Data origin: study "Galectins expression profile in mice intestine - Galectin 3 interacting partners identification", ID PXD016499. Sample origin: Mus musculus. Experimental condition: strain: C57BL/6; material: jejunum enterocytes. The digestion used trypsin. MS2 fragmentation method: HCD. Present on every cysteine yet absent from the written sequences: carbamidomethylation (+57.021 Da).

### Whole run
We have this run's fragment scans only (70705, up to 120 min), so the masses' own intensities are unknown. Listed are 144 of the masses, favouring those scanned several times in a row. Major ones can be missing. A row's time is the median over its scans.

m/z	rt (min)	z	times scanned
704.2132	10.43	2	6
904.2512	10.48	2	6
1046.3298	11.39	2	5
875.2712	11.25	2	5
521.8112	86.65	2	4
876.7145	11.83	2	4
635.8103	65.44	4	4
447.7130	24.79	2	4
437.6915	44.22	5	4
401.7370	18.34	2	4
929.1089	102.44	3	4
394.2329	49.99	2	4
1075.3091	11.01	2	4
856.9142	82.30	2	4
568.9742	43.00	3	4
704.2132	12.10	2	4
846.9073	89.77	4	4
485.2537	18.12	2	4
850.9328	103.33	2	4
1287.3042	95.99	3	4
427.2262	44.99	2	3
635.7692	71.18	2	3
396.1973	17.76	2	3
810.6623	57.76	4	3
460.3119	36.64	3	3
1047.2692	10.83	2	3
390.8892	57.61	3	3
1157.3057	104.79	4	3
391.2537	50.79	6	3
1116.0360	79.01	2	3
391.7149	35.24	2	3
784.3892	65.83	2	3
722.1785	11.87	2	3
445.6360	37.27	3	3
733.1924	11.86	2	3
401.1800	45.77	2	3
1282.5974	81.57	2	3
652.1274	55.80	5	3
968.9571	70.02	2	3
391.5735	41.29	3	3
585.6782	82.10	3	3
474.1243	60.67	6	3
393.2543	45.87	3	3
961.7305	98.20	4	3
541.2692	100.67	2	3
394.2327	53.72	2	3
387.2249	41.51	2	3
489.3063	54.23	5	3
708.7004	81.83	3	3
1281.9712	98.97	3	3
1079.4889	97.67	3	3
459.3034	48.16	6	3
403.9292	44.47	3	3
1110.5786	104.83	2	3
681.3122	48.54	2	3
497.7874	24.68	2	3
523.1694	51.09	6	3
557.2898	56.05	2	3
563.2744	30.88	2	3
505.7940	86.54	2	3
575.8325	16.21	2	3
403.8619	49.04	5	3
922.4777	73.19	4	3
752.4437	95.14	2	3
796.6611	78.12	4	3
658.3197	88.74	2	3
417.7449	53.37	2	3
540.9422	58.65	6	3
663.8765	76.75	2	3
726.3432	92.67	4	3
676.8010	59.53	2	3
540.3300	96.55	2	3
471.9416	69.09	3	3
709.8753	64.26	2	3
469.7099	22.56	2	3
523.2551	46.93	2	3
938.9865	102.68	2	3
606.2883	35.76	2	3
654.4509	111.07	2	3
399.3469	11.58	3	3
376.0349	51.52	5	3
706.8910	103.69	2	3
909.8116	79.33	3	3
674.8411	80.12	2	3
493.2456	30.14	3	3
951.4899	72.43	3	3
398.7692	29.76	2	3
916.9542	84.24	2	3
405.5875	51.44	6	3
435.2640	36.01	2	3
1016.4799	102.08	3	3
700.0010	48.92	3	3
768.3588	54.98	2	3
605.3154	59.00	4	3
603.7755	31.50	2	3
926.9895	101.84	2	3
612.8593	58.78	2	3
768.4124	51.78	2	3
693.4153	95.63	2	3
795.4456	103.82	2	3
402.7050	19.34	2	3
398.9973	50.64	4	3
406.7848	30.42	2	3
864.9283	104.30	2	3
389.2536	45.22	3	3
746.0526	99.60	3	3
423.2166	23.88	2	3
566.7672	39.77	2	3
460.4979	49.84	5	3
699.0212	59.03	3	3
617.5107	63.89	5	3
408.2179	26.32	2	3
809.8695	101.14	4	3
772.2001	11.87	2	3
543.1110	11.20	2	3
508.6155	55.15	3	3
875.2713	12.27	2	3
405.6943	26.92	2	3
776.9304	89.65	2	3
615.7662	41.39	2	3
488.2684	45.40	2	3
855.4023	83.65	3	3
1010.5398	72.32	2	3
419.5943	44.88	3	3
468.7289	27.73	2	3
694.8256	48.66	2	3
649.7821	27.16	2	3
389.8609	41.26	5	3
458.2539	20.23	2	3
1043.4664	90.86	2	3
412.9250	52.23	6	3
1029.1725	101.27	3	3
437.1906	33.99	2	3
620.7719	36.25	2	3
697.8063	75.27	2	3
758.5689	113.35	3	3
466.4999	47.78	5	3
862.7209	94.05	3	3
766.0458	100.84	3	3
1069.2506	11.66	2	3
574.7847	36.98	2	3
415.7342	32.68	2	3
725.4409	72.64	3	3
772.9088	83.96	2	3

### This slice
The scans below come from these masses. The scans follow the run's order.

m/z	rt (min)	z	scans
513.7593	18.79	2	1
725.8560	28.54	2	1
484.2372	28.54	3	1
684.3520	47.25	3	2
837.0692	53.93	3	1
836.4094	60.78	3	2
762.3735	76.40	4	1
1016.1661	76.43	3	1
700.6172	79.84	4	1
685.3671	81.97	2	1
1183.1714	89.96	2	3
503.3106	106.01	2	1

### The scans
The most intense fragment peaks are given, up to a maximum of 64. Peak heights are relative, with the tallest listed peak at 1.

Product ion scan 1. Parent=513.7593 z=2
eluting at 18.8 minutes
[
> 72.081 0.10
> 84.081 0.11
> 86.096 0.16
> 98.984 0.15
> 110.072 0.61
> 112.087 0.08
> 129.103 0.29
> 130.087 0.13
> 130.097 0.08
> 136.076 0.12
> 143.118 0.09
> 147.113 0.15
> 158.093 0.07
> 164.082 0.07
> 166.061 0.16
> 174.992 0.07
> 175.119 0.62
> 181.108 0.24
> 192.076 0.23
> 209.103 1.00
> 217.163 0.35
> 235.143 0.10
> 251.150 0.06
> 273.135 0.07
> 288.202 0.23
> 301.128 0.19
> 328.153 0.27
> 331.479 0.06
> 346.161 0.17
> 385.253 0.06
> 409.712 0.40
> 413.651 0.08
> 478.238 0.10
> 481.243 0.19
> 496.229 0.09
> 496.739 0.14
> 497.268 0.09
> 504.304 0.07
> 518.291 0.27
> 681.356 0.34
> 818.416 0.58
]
Possible sequences:
#1 AHHYTIER (prob. 95%)
Fragment ions: 86.096 (immonium L/I), 110.072 (immonium H), 112.087 (immonium R-NH3), 136.076 (immonium Y), 158.093 (y1-NH3), 175.119 (y1), 181.108 (a2), 209.103 (b2), 273.135 (internal HY-CO), 301.128 (internal HY), 328.153 (b3-H2O), 346.161 (b3), 409.712 (y6^2+), 478.238 (y7^2+), 518.291 (y4), 681.356 (y5), 818.416 (y6)

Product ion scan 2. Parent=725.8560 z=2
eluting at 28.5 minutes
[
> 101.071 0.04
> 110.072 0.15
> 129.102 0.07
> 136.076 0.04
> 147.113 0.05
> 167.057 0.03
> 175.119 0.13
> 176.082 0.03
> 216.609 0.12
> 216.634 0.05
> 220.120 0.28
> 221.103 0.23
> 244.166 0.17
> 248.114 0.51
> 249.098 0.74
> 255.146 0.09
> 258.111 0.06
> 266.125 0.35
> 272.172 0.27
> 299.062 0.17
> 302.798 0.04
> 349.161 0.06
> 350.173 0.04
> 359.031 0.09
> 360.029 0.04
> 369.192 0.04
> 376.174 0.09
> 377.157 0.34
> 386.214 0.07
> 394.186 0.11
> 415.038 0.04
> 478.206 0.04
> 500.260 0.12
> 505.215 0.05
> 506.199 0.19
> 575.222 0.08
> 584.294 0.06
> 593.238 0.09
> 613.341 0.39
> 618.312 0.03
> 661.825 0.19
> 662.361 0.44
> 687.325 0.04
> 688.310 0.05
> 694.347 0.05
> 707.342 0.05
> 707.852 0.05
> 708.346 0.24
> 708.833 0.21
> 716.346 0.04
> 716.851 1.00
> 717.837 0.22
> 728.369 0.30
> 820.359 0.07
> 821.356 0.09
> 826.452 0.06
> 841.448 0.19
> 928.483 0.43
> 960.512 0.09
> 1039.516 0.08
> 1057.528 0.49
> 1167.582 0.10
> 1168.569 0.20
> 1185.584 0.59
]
Possible sequences:
#1 QHQESLDINNPR (prob. 99%)
Fragment ions: 101.071 (a1), 110.072 (immonium H), 175.119 (y1), 248.114 (b2-H2O), 249.098 (b2-NH3), 255.146 (y2-NH3), 266.125 (b2), 272.172 (y2), 369.192 (y3-NH3), 376.174 (b3-H2O), 377.157 (b3-NH3), 386.214 (y3), 394.186 (b3), 500.260 (y4), 505.215 (b4-H2O), 506.199 (b4-NH3), 584.294 (y10-H2O^2+), 613.341 (y5), 661.825 (y11^2+), 716.851 (parent-H2O^2+), 728.369 (y6), 820.359 (b7-H2O), 841.448 (y7), 928.483 (y8), 1039.516 (y9-H2O), 1057.528 (y9), 1167.582 (y10-H2O), 1185.584 (y10)

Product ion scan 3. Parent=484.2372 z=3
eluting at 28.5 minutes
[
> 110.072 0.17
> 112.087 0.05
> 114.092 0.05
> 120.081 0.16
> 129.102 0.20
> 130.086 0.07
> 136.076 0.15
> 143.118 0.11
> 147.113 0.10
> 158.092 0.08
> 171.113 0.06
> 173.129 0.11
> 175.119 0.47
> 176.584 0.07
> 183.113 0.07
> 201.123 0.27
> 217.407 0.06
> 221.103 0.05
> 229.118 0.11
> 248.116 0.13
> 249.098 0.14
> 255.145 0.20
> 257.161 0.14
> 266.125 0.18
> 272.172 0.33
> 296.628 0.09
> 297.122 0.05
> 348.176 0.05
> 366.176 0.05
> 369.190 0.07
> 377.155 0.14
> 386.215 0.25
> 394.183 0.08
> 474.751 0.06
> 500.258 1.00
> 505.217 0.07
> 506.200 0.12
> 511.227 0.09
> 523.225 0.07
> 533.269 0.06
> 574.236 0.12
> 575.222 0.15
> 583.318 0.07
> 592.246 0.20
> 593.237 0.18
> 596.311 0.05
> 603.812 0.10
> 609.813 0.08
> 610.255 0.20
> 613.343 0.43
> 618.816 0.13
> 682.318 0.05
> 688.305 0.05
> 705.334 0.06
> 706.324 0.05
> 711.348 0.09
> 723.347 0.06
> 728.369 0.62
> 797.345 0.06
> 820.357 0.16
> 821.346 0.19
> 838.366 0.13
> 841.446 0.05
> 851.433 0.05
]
The same neutral mass as scan 2, at another charge and at about the same time. The peaks in common include scan 2's b3, y1, y2, y3, y4, y5, y6 and y7.
Possible sequences:
#1 QHQESLDINNPR (prob. 99%)
Fragment ions: 110.072 (immonium H), 112.087 (immonium R-NH3), 158.092 (y1-NH3), 173.129 (internal SL-CO), 175.119 (y1), 183.113 (internal SL-H2O), 201.123 (internal SL), 229.118 (internal LD), 248.116 (b2-H2O), 249.098 (b2-NH3), 255.145 (y2-NH3), 266.125 (b2), 272.172 (y2), 296.628 (b5-H2O^2+), 297.122 (b5-NH3^2+), 369.190 (y3-NH3), 377.155 (b3-NH3), 386.215 (y3), 394.183 (b3), 500.258 (y4), 505.217 (b4-H2O), 506.200 (b4-NH3), 523.225 (b4), 592.246 (b5-H2O), 593.237 (b5-NH3), 596.311 (y5-NH3), 610.255 (b5), 613.343 (y5), 705.334 (b6-H2O), 711.348 (y6-NH3), 723.347 (b6), 728.369 (y6), 820.357 (b7-H2O), 821.346 (b7-NH3), 838.366 (b7), 841.446 (y7)

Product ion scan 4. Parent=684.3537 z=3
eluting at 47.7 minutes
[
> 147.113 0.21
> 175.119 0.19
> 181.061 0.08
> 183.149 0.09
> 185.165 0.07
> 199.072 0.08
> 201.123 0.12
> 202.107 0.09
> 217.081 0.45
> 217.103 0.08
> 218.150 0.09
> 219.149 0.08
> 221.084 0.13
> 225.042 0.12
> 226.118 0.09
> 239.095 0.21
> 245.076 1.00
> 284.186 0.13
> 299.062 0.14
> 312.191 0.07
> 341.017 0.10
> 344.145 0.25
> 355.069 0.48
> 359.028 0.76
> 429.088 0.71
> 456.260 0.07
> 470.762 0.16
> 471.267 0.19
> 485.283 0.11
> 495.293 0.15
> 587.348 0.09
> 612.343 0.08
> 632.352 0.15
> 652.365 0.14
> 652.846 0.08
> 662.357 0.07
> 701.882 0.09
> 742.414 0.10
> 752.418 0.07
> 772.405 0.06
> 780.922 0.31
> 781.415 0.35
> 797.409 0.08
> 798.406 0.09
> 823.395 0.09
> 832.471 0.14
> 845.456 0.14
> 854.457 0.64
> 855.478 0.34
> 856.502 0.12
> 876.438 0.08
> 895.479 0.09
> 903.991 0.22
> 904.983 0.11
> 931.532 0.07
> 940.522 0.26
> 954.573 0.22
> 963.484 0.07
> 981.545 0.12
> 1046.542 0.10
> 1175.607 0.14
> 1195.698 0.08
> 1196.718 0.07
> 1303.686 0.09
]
Possible sequences:
#1 DEVFGTVKEDVSLHGYKK (prob. 99%)
Fragment ions: 147.113 (y1), 201.123 (internal TV), 217.081 (a2), 245.076 (b2), 344.145 (b3), 495.293 (y4), 632.352 (y5), 701.882 (y12^2+), 752.418 (y13^2+), 772.405 (y14-NH3^2+), 780.922 (y14^2+), 832.471 (y7), 845.456 (y15-H2O^2+), 854.457 (y15^2+), 876.438 (b8), 895.479 (y16-NH3^2+), 903.991 (y16^2+), 931.532 (y8), 1175.607 (y10), 1303.686 (y11)

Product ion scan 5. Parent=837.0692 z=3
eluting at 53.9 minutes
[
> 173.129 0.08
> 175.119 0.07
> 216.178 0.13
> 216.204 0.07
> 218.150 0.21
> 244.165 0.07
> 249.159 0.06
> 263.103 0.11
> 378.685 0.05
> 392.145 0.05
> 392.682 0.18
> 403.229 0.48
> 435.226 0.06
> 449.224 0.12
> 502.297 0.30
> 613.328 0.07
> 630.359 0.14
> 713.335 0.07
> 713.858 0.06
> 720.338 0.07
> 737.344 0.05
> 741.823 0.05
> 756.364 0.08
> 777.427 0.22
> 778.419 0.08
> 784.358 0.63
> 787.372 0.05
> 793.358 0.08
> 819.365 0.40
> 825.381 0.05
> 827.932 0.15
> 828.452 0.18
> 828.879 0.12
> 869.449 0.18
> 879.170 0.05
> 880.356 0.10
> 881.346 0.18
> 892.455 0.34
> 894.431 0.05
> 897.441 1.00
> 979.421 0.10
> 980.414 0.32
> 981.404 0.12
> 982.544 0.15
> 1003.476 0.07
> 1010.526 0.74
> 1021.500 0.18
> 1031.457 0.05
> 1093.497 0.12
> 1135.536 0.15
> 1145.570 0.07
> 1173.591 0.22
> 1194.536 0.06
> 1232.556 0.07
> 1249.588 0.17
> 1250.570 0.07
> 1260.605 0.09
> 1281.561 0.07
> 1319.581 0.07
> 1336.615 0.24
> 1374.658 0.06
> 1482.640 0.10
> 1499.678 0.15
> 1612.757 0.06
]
Possible sequences:
#1 TS(fo)RPENAIIYSNNEDFQVGQAK (prob. 40%)
#2 (fo)-TSRPENAIIYSNNEDFQVGQAK (prob. 35%)
#3 T(fo)SRPENAIIYSNNEDFQVGQAK (prob. 5%)
Fragment ions for the first candidate: 218.150 (y2), 263.103 (internal DF), 392.145 (internal EDF), 392.682 (b7^2+), 403.229 (y4), 449.224 (b8^2+), 502.297 (y5), 613.328 (y6-NH3), 630.359 (y6), 741.823 (y13-NH3^2+), 756.364 (a7), 777.427 (y7), 784.358 (b7), 869.449 (a8), 892.455 (y8), 897.441 (b8), 1003.476 (y9-H2O), 1010.526 (b9), 1021.500 (y9), 1135.536 (y10), 1173.591 (b10), 1232.556 (y11-NH3), 1249.588 (y11), 1319.581 (y12-NH3), 1336.615 (y12), 1374.658 (b12), 1482.640 (y13-NH3), 1499.678 (y13), 1612.757 (y14)

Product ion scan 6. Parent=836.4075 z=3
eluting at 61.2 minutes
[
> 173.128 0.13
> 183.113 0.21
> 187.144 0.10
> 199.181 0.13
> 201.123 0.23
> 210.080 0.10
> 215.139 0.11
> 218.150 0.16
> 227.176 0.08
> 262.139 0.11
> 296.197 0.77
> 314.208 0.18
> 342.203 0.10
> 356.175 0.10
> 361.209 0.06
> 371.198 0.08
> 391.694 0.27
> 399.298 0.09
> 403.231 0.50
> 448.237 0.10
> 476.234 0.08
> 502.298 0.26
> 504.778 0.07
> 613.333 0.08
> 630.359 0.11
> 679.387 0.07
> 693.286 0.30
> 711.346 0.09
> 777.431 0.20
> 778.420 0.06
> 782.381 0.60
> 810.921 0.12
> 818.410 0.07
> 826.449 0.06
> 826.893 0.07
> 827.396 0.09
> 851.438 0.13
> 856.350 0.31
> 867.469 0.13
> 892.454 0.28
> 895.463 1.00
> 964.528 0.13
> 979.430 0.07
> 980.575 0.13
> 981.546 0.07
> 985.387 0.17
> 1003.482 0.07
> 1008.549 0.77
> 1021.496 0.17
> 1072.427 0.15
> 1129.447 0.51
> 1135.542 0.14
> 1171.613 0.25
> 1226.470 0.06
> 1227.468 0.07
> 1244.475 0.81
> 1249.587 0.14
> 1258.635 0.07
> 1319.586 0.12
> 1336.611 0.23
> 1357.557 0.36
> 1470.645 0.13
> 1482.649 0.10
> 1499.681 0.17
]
Possible sequences:
#1 (+26)-TSRPENAIIYSNNEDFQVGQAK (prob. 80%)
Fragment ions: 199.181 (internal II-CO), 201.123 (y2-NH3), 218.150 (y2), 227.176 (internal II), 356.175 (b6^2+), 391.694 (b7^2+), 403.231 (y4), 448.237 (b8^2+), 502.298 (y5), 504.778 (b9^2+), 613.333 (y6-NH3), 630.359 (y6), 711.346 (b6), 777.431 (y7), 782.381 (b7), 867.469 (a8), 892.454 (y8), 895.463 (b8), 1008.549 (b9), 1021.496 (y9), 1135.542 (y10), 1171.613 (b10), 1249.587 (y11), 1258.635 (b11), 1319.586 (y12-NH3), 1336.611 (y12), 1482.649 (y13-NH3), 1499.681 (y13)

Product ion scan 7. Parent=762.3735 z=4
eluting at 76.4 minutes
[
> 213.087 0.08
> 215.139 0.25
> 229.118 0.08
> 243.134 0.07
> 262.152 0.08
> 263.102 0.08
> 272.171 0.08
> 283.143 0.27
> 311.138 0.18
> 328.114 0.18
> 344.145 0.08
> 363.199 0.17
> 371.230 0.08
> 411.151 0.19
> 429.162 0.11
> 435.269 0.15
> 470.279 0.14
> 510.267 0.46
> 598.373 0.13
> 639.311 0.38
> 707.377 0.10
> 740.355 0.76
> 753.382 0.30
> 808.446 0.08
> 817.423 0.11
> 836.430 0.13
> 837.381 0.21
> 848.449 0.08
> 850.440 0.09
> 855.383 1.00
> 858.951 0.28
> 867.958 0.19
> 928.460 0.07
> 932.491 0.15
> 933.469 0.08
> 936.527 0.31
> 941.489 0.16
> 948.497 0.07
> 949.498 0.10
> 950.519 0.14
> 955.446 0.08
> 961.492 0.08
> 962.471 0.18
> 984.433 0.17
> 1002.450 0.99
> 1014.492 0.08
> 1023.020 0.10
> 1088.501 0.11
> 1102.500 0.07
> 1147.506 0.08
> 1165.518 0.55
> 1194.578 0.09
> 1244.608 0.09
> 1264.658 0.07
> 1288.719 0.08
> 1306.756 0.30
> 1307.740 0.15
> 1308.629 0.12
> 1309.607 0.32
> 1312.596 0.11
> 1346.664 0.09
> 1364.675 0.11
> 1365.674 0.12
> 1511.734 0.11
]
Possible sequences:
#1 EIKPPFKPAVAQPDDTFYFDTEFTSR (prob. 99%)
Fragment ions: 213.087 (internal PD), 215.139 (a2), 243.134 (b2), 262.152 (y2), 263.102 (internal FD), 283.143 (internal FY-CO), 311.138 (internal FY), 328.114 (internal PDD), 363.199 (y3), 371.230 (b3), 429.162 (internal PDDT), 470.279 (internal KPPF), 510.267 (y4), 639.311 (y5), 740.355 (y6), 817.423 (b15^2+), 837.381 (y7-H2O), 855.383 (y7), 858.951 (b16-H2O^2+), 867.958 (b16^2+), 932.491 (b17-H2O^2+), 941.489 (b17^2+), 984.433 (y8-H2O), 1002.450 (y8), 1023.020 (b18^2+), 1147.506 (y9-H2O), 1165.518 (y9), 1306.756 (b12), 1312.596 (y10)

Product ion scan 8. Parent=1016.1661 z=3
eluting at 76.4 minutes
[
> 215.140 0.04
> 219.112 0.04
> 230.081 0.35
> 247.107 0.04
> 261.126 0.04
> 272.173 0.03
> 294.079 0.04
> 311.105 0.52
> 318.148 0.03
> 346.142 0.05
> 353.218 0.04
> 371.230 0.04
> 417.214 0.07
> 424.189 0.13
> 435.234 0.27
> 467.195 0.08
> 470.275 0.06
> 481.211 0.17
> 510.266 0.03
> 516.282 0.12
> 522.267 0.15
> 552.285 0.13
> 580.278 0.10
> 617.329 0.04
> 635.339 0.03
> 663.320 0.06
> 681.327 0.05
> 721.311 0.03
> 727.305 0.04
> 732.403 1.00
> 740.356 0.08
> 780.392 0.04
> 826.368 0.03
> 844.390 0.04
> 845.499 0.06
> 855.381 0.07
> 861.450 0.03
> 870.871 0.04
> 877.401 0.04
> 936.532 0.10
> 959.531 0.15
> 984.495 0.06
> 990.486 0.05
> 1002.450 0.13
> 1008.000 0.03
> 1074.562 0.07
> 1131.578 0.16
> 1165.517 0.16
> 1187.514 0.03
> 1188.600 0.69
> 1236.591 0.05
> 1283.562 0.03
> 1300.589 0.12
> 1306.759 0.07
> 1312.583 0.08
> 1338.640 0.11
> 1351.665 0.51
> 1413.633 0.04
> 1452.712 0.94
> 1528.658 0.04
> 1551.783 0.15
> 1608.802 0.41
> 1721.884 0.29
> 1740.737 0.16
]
The same neutral mass as scan 7, in a different charge state and at about the same time. Shared peaks include scan 7's b3, b12, y4, y6, y7, y8, y9 and y10.
Possible sequences:
#1 EIKPPFKPAVAQPDDTFYFDTEFTSR (prob. 90%)
Fragment ions: 215.140 (a2), 353.218 (b3-H2O), 371.230 (b3), 510.266 (y4), 740.356 (y6), 855.381 (y7), 870.871 (y14^2+), 1002.450 (y8), 1165.517 (y9), 1306.759 (b12), 1312.583 (y10), 1338.640 (y23^2+), 1413.633 (y11), 1528.658 (y12), 1740.737 (y14)
Probably mixed in: YM(ox)IGVTYGGDNIPLSPYR, charge 2, m/z 1016.50; its peaks: 311.105 (b2), 424.189 (b3), 435.234 (y3), 481.211 (b4), 522.267 (y4), 580.278 (b5), 681.327 (b6), 732.403 (y6), 844.390 (b7), 959.531 (y8), 1074.562 (y9), 1131.578 (y10), 1188.600 (y11), 1300.589 (b12), 1351.665 (y12), 1452.712 (y13), 1551.783 (y14), 1608.802 (y15), 1721.884 (y16)

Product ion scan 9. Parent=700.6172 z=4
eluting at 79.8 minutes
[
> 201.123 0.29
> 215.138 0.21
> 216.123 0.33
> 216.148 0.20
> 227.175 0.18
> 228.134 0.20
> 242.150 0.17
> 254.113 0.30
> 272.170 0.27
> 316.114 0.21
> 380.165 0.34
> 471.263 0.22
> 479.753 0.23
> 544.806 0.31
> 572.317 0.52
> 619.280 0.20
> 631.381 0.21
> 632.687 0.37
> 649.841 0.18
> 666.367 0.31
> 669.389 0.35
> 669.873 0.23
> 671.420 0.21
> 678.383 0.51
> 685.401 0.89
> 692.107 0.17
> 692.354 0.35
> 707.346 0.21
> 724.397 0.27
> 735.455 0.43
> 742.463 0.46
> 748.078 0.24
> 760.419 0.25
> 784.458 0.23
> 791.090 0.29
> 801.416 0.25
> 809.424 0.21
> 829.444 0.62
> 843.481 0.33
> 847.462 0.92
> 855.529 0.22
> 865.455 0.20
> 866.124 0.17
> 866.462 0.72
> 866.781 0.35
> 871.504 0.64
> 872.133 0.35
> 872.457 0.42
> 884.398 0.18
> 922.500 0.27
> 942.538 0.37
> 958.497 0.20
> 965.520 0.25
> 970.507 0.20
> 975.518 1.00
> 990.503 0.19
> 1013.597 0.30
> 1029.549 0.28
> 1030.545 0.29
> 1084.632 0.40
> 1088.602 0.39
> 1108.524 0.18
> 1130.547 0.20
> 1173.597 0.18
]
Possible sequences:
#1 GQQDEALQSLKEAEALIQSEQLSKR (prob. 99%)
Fragment ions: 479.753 (y8-NH3^2+), 544.806 (y9^2+), 631.381 (y5), 724.397 (y19^3+), 748.078 (y20^3+), 760.419 (y6), 791.090 (y21^3+), 801.416 (y14^2+), 829.444 (y22^3+), 847.462 (y7), 865.455 (y15^2+), 872.133 (y23^3+), 958.497 (y8-NH3), 965.520 (y17^2+), 975.518 (y8), 1029.549 (y18^2+), 1088.602 (y9)

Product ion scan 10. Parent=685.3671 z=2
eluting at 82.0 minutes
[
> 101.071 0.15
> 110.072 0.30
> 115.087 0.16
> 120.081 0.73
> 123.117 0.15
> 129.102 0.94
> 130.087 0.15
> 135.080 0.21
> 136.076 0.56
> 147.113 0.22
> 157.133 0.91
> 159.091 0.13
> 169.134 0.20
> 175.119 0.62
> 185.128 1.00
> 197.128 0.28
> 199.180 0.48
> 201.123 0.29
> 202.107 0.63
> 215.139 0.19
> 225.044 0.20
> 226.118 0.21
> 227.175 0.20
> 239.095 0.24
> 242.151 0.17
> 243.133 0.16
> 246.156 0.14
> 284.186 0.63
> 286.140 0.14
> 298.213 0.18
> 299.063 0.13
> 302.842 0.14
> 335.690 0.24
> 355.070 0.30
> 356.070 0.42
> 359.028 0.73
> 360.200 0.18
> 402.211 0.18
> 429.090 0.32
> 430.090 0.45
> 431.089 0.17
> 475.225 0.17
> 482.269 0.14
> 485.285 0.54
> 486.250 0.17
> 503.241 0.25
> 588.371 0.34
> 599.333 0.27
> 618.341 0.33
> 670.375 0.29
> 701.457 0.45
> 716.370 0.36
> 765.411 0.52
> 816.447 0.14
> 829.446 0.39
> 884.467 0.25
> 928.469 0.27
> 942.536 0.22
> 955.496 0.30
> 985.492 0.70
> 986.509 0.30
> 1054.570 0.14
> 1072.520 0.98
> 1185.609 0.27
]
Possible sequences:
#1 ALLSGYFMQIAR (prob. 99%)
Fragment ions: 101.071 (immonium Q), 120.081 (immonium F), 136.076 (immonium Y), 157.133 (a2), 175.119 (y1), 185.128 (b2), 246.156 (y2), 298.213 (b3), 618.341 (y5), 765.411 (y6), 928.469 (y7), 985.492 (y8), 1072.520 (y9), 1185.609 (y10)

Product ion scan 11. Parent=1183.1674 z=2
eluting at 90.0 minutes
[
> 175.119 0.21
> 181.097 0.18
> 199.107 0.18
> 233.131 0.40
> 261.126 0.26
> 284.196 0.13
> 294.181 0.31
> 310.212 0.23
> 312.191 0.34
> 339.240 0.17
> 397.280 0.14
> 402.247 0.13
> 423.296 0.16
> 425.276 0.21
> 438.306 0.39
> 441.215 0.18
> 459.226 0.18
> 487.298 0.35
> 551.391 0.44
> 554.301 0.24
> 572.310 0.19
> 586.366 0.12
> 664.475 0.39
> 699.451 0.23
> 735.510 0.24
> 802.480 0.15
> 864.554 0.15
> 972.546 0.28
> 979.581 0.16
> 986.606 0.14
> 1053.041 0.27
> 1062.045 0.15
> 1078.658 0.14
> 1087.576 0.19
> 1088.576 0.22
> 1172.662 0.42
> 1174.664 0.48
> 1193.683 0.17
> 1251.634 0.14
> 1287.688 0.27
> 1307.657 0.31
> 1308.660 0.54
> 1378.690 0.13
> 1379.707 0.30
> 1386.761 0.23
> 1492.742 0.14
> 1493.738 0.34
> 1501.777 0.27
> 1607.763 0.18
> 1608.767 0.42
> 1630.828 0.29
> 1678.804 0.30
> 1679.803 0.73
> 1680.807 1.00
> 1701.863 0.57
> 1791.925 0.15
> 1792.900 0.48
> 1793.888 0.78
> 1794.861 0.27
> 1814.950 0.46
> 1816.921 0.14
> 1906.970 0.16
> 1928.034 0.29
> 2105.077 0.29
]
Possible sequences:
#1 KPLVIIAEDVDGEALSTLVLNR (prob. 99%)
Fragment ions: 175.119 (y1), 310.212 (internal PLV), 339.240 (b3), 397.280 (internal VIIA), 402.247 (y3), 423.296 (internal PLVI), 438.306 (b4), 551.391 (b5), 664.475 (b6), 735.510 (b7), 802.480 (y7), 864.554 (b8), 979.581 (b9), 986.606 (y9), 1078.658 (b10), 1172.662 (y11), 1174.664 (parent-NH3^2+), 1193.683 (b11), 1287.688 (y12), 1386.761 (y13), 1501.777 (y14), 1630.828 (y15), 1701.863 (y16), 1814.950 (y17), 1928.034 (y18)
Probably mixed in: M(ox)LPTIIADNAGYDSADLVAQLR, charge 2, m/z 1182.10; its peaks: 261.126 (b2), 459.226 (b4), 487.298 (y4), 572.310 (b5), 586.366 (y5), 699.451 (y6), 972.546 (y9), 1087.576 (y10), 1307.657 (y12), 1378.690 (y13), 1492.742 (y14), 1607.763 (y15), 1678.804 (y16)

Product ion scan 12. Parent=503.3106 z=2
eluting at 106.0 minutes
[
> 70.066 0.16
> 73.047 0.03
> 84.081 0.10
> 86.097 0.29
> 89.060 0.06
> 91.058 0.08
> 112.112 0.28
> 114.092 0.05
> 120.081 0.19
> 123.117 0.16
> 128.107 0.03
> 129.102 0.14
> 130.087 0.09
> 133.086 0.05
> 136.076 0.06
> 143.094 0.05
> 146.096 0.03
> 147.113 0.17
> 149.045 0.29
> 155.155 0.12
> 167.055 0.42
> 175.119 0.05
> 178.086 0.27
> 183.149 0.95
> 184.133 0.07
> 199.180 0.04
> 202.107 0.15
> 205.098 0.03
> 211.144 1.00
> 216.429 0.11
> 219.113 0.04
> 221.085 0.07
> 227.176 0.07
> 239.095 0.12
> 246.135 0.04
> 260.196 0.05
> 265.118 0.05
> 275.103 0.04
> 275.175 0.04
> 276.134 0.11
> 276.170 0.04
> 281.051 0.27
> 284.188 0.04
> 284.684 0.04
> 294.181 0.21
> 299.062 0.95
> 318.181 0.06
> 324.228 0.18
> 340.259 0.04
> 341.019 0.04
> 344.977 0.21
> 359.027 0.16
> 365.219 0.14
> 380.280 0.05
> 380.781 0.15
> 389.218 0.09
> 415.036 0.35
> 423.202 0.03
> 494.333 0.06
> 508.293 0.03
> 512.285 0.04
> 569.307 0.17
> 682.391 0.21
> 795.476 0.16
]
Possible sequences:
#1 (+26)-IAILGFAFK (prob. 90%)
Fragment ions: 84.081 (immonium K-NH3), 86.097 (immonium L/I), 112.112 (a1), 120.081 (immonium F), 129.102 (y1-H2O), 130.087 (y1-NH3), 147.113 (y1), 183.149 (a2), 199.180 (internal IL-CO), 205.098 (internal GF), 211.144 (b2), 219.113 (internal FA), 227.176 (internal IL), 276.134 (internal GFA), 276.170 (y2-H2O), 294.181 (y2), 318.181 (internal LGF), 324.228 (b3), 365.219 (y3), 389.218 (internal LGFA), 423.202 (internal GFAF), 494.333 (b5), 512.285 (y4), 569.307 (y5), 682.391 (y6), 795.476 (y7)

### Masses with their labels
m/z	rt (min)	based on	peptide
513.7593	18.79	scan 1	AHHYTIER
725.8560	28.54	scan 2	QHQESLDINNPR
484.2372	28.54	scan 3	QHQESLDINNPR
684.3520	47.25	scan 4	DEVFGTVKEDVSLHGYKK
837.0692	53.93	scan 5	TS(fo)RPENAIIYSNNEDFQVGQAK (only a guess)
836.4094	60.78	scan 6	(+26)-TSRPENAIIYSNNEDFQVGQAK (uncertain)
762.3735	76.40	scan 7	EIKPPFKPAVAQPDDTFYFDTEFTSR
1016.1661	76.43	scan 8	EIKPPFKPAVAQPDDTFYFDTEFTSR
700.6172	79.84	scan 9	GQQDEALQSLKEAEALIQSEQLSKR
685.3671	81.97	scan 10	ALLSGYFMQIAR
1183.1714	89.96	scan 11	KPLVIIAEDVDGEALSTLVLNR
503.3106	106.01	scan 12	(+26)-IAILGFAFK